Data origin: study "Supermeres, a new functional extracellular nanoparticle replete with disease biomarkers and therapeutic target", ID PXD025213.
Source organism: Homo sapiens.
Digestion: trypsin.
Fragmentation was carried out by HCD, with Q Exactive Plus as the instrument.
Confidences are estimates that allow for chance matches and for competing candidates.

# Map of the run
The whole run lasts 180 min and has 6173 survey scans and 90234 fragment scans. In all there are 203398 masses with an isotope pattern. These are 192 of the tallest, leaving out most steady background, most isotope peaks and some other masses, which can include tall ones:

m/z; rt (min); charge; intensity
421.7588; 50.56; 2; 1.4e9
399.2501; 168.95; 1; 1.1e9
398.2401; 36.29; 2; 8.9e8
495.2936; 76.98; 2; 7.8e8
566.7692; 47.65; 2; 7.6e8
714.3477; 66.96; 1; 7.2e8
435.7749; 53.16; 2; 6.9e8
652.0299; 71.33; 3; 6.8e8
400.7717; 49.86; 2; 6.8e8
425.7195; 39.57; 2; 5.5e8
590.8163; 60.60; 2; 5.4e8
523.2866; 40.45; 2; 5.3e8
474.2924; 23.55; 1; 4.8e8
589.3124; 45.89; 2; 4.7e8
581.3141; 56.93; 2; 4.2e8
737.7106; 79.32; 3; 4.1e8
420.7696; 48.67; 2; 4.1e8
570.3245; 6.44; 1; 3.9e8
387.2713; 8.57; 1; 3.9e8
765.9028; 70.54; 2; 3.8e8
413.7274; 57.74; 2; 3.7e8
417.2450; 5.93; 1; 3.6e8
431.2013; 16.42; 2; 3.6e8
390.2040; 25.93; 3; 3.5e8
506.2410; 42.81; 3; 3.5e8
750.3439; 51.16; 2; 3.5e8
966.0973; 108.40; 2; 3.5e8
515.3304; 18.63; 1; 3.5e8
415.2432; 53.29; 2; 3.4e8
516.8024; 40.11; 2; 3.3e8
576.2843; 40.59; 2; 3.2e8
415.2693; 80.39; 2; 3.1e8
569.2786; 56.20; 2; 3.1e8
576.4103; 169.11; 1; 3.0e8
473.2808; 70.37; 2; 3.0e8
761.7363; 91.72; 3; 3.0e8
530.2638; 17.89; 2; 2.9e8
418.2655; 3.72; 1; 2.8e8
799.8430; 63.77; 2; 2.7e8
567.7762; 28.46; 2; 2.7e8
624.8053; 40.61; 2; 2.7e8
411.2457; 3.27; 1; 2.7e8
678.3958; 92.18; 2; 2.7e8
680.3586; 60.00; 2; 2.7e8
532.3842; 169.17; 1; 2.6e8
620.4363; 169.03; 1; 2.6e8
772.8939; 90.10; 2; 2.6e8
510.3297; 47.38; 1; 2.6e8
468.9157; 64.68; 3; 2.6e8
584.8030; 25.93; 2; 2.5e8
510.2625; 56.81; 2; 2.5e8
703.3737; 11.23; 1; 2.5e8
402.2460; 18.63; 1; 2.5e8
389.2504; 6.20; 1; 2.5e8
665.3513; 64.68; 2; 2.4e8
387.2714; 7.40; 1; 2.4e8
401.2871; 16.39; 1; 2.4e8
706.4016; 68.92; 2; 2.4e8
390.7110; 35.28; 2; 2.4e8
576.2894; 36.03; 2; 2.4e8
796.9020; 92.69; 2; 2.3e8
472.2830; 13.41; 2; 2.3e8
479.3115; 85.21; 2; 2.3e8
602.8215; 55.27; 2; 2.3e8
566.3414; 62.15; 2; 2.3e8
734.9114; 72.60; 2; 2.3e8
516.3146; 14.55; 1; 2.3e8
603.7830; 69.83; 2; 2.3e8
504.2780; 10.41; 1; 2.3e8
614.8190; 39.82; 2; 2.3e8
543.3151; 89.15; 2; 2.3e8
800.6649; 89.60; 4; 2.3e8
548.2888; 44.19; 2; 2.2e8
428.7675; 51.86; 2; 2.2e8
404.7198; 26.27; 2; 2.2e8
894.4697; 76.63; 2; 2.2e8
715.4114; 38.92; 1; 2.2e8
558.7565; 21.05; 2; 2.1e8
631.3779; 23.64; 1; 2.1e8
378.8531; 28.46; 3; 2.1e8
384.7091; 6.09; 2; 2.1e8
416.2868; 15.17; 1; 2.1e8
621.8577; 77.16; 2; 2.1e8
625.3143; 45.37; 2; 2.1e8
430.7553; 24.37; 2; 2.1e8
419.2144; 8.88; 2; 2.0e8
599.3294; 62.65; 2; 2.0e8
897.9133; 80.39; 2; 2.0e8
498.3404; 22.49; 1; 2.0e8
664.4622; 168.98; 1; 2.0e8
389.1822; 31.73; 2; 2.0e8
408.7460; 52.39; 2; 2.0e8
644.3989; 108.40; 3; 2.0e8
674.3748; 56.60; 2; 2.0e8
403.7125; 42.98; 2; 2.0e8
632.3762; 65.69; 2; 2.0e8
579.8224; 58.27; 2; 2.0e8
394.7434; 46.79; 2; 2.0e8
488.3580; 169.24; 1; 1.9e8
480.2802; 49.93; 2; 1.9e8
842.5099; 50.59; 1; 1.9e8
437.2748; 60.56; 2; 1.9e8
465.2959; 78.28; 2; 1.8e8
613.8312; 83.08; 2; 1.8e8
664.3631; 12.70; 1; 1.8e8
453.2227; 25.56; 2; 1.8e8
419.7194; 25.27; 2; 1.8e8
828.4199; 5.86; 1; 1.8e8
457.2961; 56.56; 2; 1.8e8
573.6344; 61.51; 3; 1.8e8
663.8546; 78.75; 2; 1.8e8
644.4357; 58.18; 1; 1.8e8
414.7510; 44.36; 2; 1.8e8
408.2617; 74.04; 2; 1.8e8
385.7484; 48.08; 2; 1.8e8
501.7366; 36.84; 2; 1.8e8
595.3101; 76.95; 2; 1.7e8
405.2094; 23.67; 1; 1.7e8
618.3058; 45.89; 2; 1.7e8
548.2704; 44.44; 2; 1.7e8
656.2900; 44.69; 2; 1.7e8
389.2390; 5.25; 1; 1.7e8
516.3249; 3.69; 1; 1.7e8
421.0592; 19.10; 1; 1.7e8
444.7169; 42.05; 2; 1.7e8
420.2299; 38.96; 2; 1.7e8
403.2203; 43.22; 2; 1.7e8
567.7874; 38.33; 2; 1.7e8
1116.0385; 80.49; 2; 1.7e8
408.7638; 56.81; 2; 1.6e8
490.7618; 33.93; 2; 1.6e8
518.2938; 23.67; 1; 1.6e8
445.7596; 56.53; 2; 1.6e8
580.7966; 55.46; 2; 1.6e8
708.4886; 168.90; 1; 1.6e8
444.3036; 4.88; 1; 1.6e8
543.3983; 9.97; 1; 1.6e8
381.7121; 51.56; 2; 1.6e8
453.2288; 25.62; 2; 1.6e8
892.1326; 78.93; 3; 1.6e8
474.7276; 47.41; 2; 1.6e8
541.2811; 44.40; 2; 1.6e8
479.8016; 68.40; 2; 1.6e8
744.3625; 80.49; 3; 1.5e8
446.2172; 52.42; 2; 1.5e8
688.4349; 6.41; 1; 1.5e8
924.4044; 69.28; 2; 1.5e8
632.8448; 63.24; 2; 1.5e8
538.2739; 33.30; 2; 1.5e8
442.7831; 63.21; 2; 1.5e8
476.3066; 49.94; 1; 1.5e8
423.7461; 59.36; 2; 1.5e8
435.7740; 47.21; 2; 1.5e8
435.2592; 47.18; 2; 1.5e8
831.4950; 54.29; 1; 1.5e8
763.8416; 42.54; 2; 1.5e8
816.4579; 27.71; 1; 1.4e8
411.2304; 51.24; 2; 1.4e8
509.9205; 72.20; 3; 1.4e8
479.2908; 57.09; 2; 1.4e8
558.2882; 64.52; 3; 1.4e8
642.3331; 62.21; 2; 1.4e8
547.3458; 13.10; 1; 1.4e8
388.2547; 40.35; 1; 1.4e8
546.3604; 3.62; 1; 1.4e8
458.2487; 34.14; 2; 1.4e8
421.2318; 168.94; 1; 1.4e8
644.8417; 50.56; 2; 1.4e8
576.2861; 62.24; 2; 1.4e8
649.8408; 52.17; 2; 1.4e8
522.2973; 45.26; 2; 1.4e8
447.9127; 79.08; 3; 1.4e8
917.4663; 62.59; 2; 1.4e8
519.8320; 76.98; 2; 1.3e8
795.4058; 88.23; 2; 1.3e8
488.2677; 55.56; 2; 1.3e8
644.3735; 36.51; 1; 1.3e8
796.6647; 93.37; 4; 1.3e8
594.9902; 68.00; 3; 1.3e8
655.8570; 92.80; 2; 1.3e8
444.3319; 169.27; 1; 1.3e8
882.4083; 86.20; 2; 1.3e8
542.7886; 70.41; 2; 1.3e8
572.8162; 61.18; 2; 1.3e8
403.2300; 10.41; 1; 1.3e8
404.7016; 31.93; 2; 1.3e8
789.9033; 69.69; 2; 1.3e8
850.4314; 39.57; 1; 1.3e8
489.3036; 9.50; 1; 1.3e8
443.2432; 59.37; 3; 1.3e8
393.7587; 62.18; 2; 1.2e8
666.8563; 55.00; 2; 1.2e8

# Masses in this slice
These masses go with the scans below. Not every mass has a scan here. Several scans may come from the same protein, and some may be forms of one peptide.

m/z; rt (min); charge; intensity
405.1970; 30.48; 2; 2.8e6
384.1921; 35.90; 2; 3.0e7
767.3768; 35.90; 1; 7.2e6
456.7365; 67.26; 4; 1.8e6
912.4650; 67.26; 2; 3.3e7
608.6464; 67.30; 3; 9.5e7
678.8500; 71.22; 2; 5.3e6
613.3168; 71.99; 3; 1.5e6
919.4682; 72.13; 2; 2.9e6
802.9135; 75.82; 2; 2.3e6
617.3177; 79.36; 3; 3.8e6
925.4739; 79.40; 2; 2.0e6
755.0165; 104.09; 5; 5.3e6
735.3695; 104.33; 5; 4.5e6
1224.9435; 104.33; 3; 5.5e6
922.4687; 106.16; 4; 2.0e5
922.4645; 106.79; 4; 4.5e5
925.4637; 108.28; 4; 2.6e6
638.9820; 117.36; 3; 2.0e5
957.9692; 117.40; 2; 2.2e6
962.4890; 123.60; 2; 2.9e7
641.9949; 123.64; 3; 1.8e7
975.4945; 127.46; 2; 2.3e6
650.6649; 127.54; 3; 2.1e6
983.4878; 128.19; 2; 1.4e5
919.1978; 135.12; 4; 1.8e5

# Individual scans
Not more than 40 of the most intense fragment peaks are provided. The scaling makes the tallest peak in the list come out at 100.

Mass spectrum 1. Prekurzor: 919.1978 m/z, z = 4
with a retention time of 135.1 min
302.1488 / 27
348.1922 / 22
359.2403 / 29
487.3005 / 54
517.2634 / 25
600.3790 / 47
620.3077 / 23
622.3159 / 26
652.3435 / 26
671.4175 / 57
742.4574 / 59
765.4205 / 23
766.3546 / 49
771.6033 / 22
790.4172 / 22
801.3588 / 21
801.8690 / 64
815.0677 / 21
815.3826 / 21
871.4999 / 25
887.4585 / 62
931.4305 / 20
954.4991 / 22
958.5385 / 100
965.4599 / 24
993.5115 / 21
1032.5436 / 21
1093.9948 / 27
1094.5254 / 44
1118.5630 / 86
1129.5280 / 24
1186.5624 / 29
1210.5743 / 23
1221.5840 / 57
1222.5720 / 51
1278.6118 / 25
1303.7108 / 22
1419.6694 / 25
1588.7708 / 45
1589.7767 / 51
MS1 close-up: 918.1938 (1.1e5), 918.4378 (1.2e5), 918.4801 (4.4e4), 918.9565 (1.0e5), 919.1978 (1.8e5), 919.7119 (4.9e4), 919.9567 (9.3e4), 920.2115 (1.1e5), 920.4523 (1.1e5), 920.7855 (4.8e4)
Possible identities:
#1 LADDVDLEQVANETHGHVGADLAALC(+57.02)SEAALQAIR with an M+1 precursor - possible, 50%
#2 LADDVDLEQVAN(+0.98)ETHGHVGADLAALC(+57.02)SEAALQAIR - unlikely, 25%
#3 LADDVDLEQ(+0.98)VANETHGHVGADLAALC(+57.02)SEAALQAIR - unlikely, 5%
Protein: Transitional endoplasmic reticulum ATPase (VCP, P55072)
Peak labels for the first candidate: 359.24: y(3), 487.30: y(4), 600.38: y(5), 671.42: y(6), 742.46: y(7), 871.50: y(8), 958.54: y(9), 1093.99: b(21) 2+, 1118.56: y(10), 1221.58: b(24) 2+

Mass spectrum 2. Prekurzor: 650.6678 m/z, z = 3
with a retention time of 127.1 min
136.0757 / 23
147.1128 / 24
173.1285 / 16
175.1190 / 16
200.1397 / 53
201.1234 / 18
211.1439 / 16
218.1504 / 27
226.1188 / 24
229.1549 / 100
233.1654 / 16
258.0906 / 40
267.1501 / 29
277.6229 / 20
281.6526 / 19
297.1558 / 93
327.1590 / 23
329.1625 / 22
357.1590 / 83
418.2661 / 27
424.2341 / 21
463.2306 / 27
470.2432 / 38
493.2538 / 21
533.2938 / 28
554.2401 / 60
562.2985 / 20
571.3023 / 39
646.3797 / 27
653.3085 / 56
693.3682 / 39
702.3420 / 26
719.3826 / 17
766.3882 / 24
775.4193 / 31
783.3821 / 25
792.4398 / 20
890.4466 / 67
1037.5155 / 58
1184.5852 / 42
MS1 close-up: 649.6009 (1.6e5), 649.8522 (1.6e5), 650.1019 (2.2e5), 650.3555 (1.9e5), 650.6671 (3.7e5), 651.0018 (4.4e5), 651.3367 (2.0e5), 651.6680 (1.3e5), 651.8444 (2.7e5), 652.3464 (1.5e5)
Possible identities:
#1 (+26.02)-QAAPC(+57.02)VLFFDELDSIAK - probable, 90%
Protein: Transitional endoplasmic reticulum ATPase (VCP, P55072)
Peak labels: 147.11: y(1), 200.14: y(2)-H2O, 201.12: y(2)-NH3, 218.15: y(2), 226.12: b(2), 258.09: internal PC(+57.02), 267.15: y(5) 2+, 297.16: b(3), 357.16: internal PC(+57.02)V, 418.27: y(4), 470.24: internal PC(+57.02)VL, 533.29: y(5), 554.24: b(5), 646.38: y(6), 653.31: b(6), 766.39: b(7), 775.42: y(7), 890.45: y(8), 1037.52: y(9), 1184.59: y(10)

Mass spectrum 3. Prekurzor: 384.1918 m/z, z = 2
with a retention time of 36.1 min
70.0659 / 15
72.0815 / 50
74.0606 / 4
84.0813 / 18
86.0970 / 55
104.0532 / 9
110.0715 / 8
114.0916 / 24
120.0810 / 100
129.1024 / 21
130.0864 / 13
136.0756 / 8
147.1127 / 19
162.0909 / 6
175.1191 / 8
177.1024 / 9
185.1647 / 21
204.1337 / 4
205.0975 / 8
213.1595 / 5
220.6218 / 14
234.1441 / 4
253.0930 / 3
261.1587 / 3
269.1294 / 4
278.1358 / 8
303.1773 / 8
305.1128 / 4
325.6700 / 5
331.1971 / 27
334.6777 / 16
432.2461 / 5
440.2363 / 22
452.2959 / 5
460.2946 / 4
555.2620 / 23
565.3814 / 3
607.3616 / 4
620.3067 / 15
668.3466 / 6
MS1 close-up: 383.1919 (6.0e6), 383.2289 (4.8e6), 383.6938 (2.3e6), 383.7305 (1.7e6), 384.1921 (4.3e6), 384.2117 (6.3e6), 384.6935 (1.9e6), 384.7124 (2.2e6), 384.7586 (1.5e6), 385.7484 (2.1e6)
Possible identities:
#1 FGMTPSK - confident, 99%
Protein: Transitional endoplasmic reticulum ATPase (VCP, P55072)
Peak labels: 70.07: imm. P, 74.06: imm. T, 84.08: imm. K-NH3, 104.05: imm. M, 120.08: imm. F, 129.10: y(1)-H2O, 130.09: y(1)-NH3, 147.11: y(1), 177.10: a(2), 205.10: b(2), 234.14: y(2), 331.20: y(3), 432.25: y(4), 620.31: y(6)

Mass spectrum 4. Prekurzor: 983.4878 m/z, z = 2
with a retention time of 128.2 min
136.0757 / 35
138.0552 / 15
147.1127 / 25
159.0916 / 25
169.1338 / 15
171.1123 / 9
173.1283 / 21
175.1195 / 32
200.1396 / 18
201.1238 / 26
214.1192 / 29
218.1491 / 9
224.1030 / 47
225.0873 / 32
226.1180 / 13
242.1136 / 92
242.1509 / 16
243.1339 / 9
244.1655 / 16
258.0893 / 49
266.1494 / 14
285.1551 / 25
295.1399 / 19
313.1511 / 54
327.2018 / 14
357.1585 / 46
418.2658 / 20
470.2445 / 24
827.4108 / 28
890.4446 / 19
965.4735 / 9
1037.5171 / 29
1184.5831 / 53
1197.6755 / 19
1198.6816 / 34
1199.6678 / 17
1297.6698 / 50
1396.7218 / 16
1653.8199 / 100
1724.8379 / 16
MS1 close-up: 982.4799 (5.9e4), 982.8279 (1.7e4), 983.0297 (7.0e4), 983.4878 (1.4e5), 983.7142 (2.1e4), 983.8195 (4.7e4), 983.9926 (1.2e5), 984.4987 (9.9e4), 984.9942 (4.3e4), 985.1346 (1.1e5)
Against scan 2, this peptide measures about 15.98 Da heavier. Recurring here: that scan's y(1), y(2), y(4), y(8), y(9) and y(10).
Possible identities:
#1 (+42.01)-QAAPC(+57.02)VLFFDELDSIAK - possible, 55%
Protein: Transitional endoplasmic reticulum ATPase (VCP, P55072), if the peptide is right
Peak labels: 147.11: y(1), 200.14: y(2)-H2O, 201.12: y(2)-NH3, 214.12: a(2), 218.15: y(2), 224.10: b(2)-H2O, 225.09: b(2)-NH3, 242.11: b(2), 243.13: internal EL, 258.09: internal PC(+57.02), 285.16: a(3), 295.14: b(3)-H2O, 313.15: b(3), 357.16: internal PC(+57.02)V, 418.27: y(4), 470.24: internal PC(+57.02)VL, 827.41: y(14) 2+, 890.44: y(8), 1037.52: y(9), 1184.58: y(10), 1297.67: y(11), 1396.72: y(12), 1653.82: y(14), 1724.84: y(15)

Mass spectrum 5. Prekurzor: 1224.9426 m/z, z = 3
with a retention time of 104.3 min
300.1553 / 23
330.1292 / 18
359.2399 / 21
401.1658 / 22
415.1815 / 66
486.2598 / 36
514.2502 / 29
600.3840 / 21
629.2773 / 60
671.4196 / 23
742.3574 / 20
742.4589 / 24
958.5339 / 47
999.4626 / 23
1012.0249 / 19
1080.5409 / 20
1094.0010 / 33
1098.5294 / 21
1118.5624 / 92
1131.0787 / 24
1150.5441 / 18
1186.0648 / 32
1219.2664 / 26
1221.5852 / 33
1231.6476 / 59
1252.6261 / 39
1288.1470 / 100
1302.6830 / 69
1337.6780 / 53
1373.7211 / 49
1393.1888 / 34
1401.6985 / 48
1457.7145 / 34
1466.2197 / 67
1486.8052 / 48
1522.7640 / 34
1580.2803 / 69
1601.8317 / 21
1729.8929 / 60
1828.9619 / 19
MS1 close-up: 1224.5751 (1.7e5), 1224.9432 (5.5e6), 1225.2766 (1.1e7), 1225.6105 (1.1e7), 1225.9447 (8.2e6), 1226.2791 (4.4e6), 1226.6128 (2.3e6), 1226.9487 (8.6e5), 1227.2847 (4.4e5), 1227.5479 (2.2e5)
Possible identities:
#1 LADDVDLEQVANETHGHVGADLAALC(+57.02)SEAALQAIR - confident, 99%
Protein: Transitional endoplasmic reticulum ATPase (VCP, P55072)
Peak labels: 300.16: b(3), 330.13: internal DDV, 359.24: y(3), 401.17: internal ADDV, 415.18: b(4), 486.26: a(5), 514.25: b(5), 600.38: y(5), 629.28: b(6), 671.42: y(6), 742.36: b(7), 742.46: y(7), 958.53: y(9), 999.46: b(9), 1012.02: y(20) 2+, 1094.00: b(21) 2+, 1098.53: b(10), 1118.56: y(10), 1131.08: y(22) 2+, 1150.54: b(22) 2+, 1186.06: b(23) 2+, 1219.27: parent-NH3 3+, 1221.59: b(24) 2+, 1231.65: y(11), 1252.63: y(24) 2+, 1288.15: y(25) 2+, 1302.68: y(12), 1337.68: y(26) 2+, 1373.72: y(13), 1393.19: y(27)-NH3 2+, 1401.70: y(27) 2+, 1457.71: y(28)-NH3 2+, 1466.22: y(28) 2+, 1486.81: y(14), 1522.76: y(29) 2+, 1580.28: y(30) 2+, 1601.83: y(15), 1729.89: y(17), 1828.96: y(18)

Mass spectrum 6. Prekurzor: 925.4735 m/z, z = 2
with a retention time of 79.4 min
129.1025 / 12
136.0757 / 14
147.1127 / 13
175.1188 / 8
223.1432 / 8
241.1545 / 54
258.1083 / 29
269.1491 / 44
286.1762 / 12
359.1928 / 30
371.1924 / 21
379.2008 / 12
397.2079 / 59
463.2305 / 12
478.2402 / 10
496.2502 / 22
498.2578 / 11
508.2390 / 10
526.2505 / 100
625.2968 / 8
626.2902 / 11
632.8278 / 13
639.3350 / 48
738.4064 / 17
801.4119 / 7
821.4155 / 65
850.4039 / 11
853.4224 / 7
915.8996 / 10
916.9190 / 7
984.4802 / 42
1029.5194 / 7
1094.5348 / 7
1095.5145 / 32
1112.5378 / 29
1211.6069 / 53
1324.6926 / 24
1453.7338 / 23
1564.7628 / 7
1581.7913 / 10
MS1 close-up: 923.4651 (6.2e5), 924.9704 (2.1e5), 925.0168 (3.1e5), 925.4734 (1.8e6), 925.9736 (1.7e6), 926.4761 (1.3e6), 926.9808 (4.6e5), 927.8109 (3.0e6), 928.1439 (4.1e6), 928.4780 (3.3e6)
Possible identities:
#1 (+26.02)-ELQELVQYPVEHPDK - probable, 90%
Protein: Transitional endoplasmic reticulum ATPase (VCP, P55072)
Peak labels: 129.10: y(1)-H2O, 136.08: imm. Y, 147.11: y(1), 241.15: a(2), 258.11: internal QE, 269.15: b(2), 359.19: y(3), 371.19: internal LQE, 379.20: b(3)-H2O, 397.21: b(3), 463.23: internal PVEH, 478.24: y(4)-H2O, 496.25: y(4), 498.26: a(4), 508.24: b(4)-H2O, 526.25: b(4), 625.30: y(5), 639.34: b(5), 738.41: b(6), 821.42: y(7), 984.48: y(8), 1029.52: b(8), 1094.53: y(9)-H2O, 1095.51: y(9)-NH3, 1112.54: y(9), 1211.61: y(10), 1324.69: y(11), 1453.73: y(12), 1564.76: y(13)-NH3, 1581.79: y(13)

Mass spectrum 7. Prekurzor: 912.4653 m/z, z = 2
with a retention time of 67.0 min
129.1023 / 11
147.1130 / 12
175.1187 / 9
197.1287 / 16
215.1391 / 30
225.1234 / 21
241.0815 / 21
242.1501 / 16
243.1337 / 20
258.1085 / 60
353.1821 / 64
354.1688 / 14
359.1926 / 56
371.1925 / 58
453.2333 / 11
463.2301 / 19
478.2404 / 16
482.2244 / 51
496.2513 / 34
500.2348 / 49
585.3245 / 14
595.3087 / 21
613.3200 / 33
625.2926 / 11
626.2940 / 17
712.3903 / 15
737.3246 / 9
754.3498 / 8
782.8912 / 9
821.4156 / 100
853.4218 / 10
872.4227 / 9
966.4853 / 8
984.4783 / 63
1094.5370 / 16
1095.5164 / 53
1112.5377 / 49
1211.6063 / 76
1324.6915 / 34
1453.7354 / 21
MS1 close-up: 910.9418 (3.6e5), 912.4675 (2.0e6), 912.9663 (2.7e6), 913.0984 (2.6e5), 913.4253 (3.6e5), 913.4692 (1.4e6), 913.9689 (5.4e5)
Against scan 6, this peptide measures about 26.02 Da lighter. The peaks in common include scan 6's y(4), y(5), y(7), y(8), y(9), y(10), y(11) and y(12). Moved by the same mass: that scan's b(2) to 243.13, b(3) to 371.19, b(4) to 500.23, b(5) to 613.32, b(6) to 712.39.
Possible identities:
#1 ELQELVQYPVEHPDK - confident, 99%
Protein: Transitional endoplasmic reticulum ATPase (VCP, P55072)
Peak labels: 129.10: y(1)-H2O, 147.11: y(1), 197.13: internal PV, 215.14: a(2), 225.12: b(2)-H2O, 242.15: internal LQ, 243.13: b(2), 258.11: internal QE, 353.18: b(3)-H2O, 354.17: b(3)-NH3, 359.19: y(3), 371.19: b(3), 463.23: internal PVEH, 478.24: y(4)-H2O, 482.22: b(4)-H2O, 496.25: y(4), 500.23: b(4), 585.32: a(5), 595.31: b(5)-H2O, 613.32: b(5), 625.29: y(5), 712.39: b(6), 782.89: y(13)-NH3 2+, 821.42: y(7), 984.48: y(8), 1094.54: y(9)-H2O, 1095.52: y(9)-NH3, 1112.54: y(9), 1211.61: y(10), 1324.69: y(11), 1453.74: y(12)

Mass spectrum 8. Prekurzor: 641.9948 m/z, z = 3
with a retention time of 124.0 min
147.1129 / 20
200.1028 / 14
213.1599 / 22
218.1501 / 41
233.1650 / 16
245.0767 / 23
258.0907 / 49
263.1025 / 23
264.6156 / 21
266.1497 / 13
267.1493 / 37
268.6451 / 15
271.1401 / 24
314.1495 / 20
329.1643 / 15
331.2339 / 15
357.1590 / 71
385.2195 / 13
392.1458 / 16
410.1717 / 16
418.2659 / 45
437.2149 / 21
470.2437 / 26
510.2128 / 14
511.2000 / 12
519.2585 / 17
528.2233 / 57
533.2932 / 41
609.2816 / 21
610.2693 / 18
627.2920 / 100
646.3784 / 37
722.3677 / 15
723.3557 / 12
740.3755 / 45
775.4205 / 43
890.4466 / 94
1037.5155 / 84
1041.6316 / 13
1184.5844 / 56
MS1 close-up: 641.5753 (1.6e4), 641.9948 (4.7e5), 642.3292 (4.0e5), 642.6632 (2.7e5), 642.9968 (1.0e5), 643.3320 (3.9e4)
Compared with scan 2, the neutral mass is about 26.02 Da lighter. Shared peaks include that scan's y(4), y(5), y(5) 2+, y(6), y(7), y(8), y(9) and y(10). Moved by the same mass: that scan's b(2) to 200.10, b(3) to 271.14, b(5) to 528.22, b(6) to 627.29, b(7) to 740.38.
Possible identities:
#1 QAAPC(+57.02)VLFFDELDSIAK - confident, 99%
Protein: Transitional endoplasmic reticulum ATPase (VCP, P55072)
Peak labels: 147.11: y(1), 200.10: b(2), 213.16: internal VL, 218.15: y(2), 245.08: internal DE, 258.09: internal PC(+57.02), 263.10: internal FD, 267.15: y(5) 2+, 271.14: b(3), 331.23: y(3), 357.16: internal PC(+57.02)V, 392.15: internal FDE, 410.17: internal FFD, 418.27: y(4), 437.21: y(8)-NH3 2+, 470.24: internal PC(+57.02)VL, 510.21: b(5)-H2O, 511.20: b(5)-NH3, 519.26: y(9) 2+, 528.22: b(5), 533.29: y(5), 609.28: b(6)-H2O, 610.27: b(6)-NH3, 627.29: b(6), 646.38: y(6), 722.37: b(7)-H2O, 723.36: b(7)-NH3, 740.38: b(7), 775.42: y(7), 890.45: y(8), 1037.52: y(9), 1184.58: y(10)

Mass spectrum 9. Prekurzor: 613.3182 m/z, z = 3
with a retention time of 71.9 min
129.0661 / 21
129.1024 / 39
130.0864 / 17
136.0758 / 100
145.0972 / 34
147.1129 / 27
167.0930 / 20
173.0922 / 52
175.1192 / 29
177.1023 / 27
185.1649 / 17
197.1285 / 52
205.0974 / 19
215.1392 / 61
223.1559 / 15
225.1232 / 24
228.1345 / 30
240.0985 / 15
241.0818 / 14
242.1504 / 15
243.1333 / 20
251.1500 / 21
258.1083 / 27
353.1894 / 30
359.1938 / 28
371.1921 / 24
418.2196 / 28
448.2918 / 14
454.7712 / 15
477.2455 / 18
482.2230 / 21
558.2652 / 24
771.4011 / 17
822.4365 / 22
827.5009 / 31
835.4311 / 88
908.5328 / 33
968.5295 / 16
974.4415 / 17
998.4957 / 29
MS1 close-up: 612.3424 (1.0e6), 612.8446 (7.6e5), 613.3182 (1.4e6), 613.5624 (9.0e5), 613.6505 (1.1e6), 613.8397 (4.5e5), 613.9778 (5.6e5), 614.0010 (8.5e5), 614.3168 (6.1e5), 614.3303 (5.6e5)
Possible identities:
#1 ELQELVQYPVE(+14.02)HPDK - unlikely, 35%
Protein: Transitional endoplasmic reticulum ATPase (VCP, P55072), if the peptide is right
Peak labels: 129.10: y(1)-H2O, 130.09: y(1)-NH3, 136.08: imm. Y, 147.11: y(1), 197.13: internal PV, 215.14: a(2), 225.12: b(2)-H2O, 228.13: internal VQ, 240.10: internal QE-H2O, 242.15: internal LQ, 243.13: b(2), 258.11: internal QE, 359.19: y(3), 371.19: b(3), 418.22: y(7) 2+, 477.25: internal PVE(+14.02)H, 482.22: b(4)-H2O, 822.44: b(7)-H2O, 835.43: y(7), 998.50: y(8)

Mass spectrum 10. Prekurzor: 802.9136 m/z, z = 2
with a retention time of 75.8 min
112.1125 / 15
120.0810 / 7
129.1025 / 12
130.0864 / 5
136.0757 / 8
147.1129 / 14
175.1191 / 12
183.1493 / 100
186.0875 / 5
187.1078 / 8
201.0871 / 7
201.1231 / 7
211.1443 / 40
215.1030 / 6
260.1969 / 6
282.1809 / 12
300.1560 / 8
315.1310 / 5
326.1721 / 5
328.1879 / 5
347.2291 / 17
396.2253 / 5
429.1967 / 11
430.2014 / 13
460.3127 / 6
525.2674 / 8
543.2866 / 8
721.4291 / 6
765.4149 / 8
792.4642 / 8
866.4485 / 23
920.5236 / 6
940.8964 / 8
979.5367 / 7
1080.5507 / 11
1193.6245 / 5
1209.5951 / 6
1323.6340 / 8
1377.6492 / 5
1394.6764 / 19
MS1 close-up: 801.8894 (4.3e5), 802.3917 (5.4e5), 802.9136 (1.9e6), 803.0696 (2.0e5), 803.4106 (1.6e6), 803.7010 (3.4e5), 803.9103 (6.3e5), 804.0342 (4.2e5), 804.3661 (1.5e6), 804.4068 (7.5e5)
Possible identities:
#1 (+26.02)-AIANEC(+57.02)QANFISIK - likely, 80%
Protein: Transitional endoplasmic reticulum ATPase (VCP, P55072), if the peptide is right
Peak labels: 120.08: imm. F, 129.10: y(1)-H2O, 130.09: y(1)-NH3, 147.11: y(1), 183.15: a(2), 186.09: internal AN, 201.12: internal IS, 211.14: b(2), 260.20: y(2), 282.18: b(3), 315.13: internal ANE, 347.23: y(3), 396.23: b(4), 460.31: y(4), 525.27: b(5), 721.43: y(6), 792.46: y(7), 920.52: y(8), 1080.55: y(9), 1209.60: y(10), 1323.63: y(11), 1377.65: y(12)-NH3, 1394.68: y(12)

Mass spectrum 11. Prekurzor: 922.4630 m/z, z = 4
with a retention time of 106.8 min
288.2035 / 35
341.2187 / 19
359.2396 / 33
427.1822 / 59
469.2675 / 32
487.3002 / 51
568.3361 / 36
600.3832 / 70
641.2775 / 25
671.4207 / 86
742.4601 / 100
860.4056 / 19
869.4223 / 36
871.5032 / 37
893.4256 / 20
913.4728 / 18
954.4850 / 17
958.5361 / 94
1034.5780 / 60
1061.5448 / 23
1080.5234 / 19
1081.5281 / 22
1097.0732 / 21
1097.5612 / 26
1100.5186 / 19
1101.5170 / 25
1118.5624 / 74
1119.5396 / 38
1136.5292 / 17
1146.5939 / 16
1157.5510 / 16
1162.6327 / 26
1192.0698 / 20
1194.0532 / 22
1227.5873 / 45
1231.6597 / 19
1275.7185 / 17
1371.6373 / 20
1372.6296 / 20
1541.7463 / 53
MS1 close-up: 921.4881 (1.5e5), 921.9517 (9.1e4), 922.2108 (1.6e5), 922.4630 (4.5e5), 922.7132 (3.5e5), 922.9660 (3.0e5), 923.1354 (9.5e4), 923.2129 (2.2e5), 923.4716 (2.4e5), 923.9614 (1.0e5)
Possible identities: unknown

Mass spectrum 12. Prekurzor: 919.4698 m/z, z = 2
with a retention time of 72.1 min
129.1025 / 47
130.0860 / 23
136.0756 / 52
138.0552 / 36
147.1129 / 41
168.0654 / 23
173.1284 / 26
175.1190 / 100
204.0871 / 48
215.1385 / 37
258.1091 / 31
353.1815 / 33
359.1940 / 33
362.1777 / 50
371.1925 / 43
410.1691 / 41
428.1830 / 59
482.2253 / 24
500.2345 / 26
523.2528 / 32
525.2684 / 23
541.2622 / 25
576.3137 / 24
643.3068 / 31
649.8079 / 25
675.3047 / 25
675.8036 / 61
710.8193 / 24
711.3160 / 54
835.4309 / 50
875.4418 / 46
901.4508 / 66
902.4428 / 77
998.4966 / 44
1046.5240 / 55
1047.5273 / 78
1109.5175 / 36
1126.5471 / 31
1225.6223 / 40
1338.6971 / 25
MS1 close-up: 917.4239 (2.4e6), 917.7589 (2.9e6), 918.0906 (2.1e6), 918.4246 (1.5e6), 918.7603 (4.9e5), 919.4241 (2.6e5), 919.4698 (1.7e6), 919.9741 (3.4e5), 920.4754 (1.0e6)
Relative to scan 7, the neutral mass is about 14.01 Da heavier. The peaks in common include scan 7's b(3), b(4), y(1) and y(3). Shifted by that mass: scan 7's y(7) to 835.43, y(8) to 998.50, y(9) to 1126.55, y(10) to 1225.62, y(11) to 1338.70.
Possible identities:
#1 ELQELVQYPVE(+14.02)HPDK - probable, 85%
Protein: Transitional endoplasmic reticulum ATPase (VCP, P55072)
Peak labels: 129.10: y(1)-H2O, 130.09: y(1)-NH3, 136.08: imm. Y, 147.11: y(1), 215.14: a(2), 353.18: b(3)-H2O, 359.19: y(3), 371.19: b(3), 482.23: b(4)-H2O, 500.23: b(4), 835.43: y(7), 998.50: y(8), 1109.52: y(9)-NH3, 1126.55: y(9), 1225.62: y(10), 1338.70: y(11)

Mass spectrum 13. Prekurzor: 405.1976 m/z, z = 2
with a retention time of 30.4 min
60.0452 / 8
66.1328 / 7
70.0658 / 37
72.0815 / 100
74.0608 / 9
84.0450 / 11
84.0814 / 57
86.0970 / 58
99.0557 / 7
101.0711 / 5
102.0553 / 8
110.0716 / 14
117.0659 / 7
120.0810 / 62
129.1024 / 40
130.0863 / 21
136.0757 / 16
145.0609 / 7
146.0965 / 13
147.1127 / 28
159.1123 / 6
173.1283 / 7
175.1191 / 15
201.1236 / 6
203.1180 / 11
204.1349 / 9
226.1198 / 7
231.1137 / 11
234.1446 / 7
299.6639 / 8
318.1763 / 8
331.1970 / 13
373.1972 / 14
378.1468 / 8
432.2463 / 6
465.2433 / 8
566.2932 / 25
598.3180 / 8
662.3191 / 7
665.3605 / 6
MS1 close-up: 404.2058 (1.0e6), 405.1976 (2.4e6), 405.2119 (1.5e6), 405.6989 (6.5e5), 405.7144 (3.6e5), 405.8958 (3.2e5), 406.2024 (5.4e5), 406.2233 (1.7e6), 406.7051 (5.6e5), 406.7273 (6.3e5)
Against scan 3, this peptide measures about 42.01 Da heavier. Shared peaks include scan 3's y(1), y(2), y(3) and y(4).
Possible identities:
#1 (+26.02)-FGM(+15.99)TPSK - likely, 75%
Protein: Transitional endoplasmic reticulum ATPase (VCP, P55072), if the peptide is right
Peak labels: 60.05: imm. S, 70.07: imm. P, 74.06: imm. T, 84.08: imm. K-NH3, 120.08: imm. F, 129.10: y(1)-H2O, 130.09: y(1)-NH3, 146.10: a(1), 147.11: y(1), 203.12: a(2), 231.11: b(2), 234.14: y(2), 331.20: y(3), 373.20: parent-CH4SO 2+, 378.15: b(3), 432.25: y(4)

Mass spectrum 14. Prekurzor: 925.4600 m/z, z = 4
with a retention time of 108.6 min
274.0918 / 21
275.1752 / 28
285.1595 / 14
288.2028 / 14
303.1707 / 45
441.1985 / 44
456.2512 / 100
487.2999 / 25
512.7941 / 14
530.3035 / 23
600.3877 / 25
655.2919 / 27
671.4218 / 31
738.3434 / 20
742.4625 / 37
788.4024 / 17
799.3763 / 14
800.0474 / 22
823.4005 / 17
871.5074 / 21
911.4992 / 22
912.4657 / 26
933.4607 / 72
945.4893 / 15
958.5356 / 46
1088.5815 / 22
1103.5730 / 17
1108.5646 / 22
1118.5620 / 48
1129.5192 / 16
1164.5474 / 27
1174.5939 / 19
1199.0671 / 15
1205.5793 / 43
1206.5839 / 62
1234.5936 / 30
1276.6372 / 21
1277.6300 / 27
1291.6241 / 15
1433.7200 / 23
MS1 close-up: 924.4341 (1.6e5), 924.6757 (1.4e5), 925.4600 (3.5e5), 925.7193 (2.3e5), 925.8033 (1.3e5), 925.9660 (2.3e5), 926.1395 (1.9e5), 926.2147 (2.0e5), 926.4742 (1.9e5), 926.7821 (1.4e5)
Possible identities:
#1 (+26.02)-LADDVDLEQVANETHGHVGADLAALC(+57.02)SEAALQAIR - unlikely, 35%
Protein: Transitional endoplasmic reticulum ATPase (VCP, P55072), if the peptide is right
Peak labels: 288.20: y(2), 441.20: b(4), 487.30: y(4), 600.39: y(5), 655.29: b(6), 671.42: y(6), 738.34: b(21) 3+, 742.46: y(7), 823.40: b(24) 3+, 871.51: y(8), 958.54: y(9), 1118.56: y(10), 1199.07: b(23) 2+, 1234.59: b(24) 2+, 1291.62: b(12)-H2O

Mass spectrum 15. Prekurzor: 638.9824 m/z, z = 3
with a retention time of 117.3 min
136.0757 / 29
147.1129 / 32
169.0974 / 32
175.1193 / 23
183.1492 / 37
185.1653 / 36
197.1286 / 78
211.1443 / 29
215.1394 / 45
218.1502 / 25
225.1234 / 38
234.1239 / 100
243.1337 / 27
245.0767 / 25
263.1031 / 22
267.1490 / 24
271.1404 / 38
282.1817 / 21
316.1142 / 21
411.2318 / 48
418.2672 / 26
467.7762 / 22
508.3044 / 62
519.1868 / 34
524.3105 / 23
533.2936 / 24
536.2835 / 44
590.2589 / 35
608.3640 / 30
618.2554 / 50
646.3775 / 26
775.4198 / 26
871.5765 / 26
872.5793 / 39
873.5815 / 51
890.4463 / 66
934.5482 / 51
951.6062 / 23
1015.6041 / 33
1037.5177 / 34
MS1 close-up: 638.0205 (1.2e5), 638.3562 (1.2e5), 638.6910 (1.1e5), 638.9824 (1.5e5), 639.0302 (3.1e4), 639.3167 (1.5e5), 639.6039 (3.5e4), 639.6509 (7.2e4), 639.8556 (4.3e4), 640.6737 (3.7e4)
Against scan 8, the neutral mass is about 9.04 Da lighter. Recurring here: scan 8's y(2), y(4), y(5), y(5) 2+, y(6), y(7), y(8) and y(9). Shifted by that mass: that scan's b(5) to 519.19, b(6) to 618.26.
Possible identities:
#1 QAAPC(+47.98)VLFFDELDSIAK - probable, 85%
Protein: Transitional endoplasmic reticulum ATPase (VCP, P55072)
Peak labels: 147.11: y(1), 218.15: y(2), 267.15: y(5) 2+, 271.14: b(3), 418.27: y(4), 519.19: b(5), 533.29: y(5), 590.26: a(6), 618.26: b(6), 646.38: y(6), 775.42: y(7), 890.45: y(8), 1037.52: y(9)

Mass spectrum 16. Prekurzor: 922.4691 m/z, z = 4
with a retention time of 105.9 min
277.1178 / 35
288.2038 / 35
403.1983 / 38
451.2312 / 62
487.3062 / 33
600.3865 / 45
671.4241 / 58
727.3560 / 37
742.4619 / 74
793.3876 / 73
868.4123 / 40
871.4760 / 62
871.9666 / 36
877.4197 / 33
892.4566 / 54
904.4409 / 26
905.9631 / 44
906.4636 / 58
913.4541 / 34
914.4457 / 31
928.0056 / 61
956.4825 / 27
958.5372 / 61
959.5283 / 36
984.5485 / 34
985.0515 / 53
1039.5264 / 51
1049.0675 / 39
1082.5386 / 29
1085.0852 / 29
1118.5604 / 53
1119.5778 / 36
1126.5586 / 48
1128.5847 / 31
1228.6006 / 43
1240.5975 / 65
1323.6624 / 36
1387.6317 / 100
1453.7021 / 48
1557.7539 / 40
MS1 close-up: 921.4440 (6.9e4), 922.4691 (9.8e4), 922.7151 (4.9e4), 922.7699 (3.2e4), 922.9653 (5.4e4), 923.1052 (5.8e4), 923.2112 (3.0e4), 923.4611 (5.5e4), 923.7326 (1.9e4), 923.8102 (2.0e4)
Possible identities: unidentified

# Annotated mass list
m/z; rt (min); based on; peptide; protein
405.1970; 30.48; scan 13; (+26.02)-FGM(+15.99)TPSK (uncertain); VCP, if the peptide is right
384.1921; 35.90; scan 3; FGMTPSK; VCP
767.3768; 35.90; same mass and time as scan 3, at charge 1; FGMTPSK; VCP
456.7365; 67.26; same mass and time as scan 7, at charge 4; ELQELVQYPVEHPDK; VCP
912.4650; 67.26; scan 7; ELQELVQYPVEHPDK; VCP
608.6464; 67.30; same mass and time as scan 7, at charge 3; ELQELVQYPVEHPDK; VCP
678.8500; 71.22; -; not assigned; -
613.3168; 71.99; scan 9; ELQELVQYPVE(+14.02)HPDK (only a guess); VCP, if the peptide is right
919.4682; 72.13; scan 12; ELQELVQYPVE(+14.02)HPDK; VCP
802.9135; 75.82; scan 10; (+26.02)-AIANEC(+57.02)QANFISIK (uncertain); VCP, if the peptide is right
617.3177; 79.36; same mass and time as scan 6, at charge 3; (+26.02)-ELQELVQYPVEHPDK; VCP
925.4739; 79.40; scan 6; (+26.02)-ELQELVQYPVEHPDK; VCP
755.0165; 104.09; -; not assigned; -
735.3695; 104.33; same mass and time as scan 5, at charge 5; LADDVDLEQVANETHGHVGADLAALC(+57.02)SEAALQAIR; VCP
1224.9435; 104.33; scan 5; LADDVDLEQVANETHGHVGADLAALC(+57.02)SEAALQAIR; VCP
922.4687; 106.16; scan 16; not assigned; -
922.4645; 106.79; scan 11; not assigned; -
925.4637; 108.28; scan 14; (+26.02)-LADDVDLEQVANETHGHVGADLAALC(+57.02)SEAALQAIR (only a guess); VCP, if the peptide is right
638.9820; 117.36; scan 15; QAAPC(+47.98)VLFFDELDSIAK; VCP
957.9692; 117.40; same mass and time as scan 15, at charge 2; QAAPC(+47.98)VLFFDELDSIAK; VCP
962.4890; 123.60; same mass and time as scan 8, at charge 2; QAAPC(+57.02)VLFFDELDSIAK; VCP
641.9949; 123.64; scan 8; QAAPC(+57.02)VLFFDELDSIAK; VCP
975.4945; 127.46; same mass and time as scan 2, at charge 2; (+26.02)-QAAPC(+57.02)VLFFDELDSIAK; VCP
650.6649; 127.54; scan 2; (+26.02)-QAAPC(+57.02)VLFFDELDSIAK; VCP
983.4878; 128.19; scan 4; (+42.01)-QAAPC(+57.02)VLFFDELDSIAK (uncertain); VCP, if the peptide is right
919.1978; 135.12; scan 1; LADDVDLEQVANETHGHVGADLAALC(+57.02)SEAALQAIR with an M+1 precursor (modification uncertain); VCP

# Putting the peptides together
- Scans 1, 2, 3, 5, 6, 7, 8, 12 and 15: 4 peptides of Transitional endoplasmic reticulum ATPase (VCP, P55072). These scans cover residues 390-424, 488-502, 506-512 and 568-584 of its 806 residues. Scans 4, 9, 10, 13 and 14 may belong here too.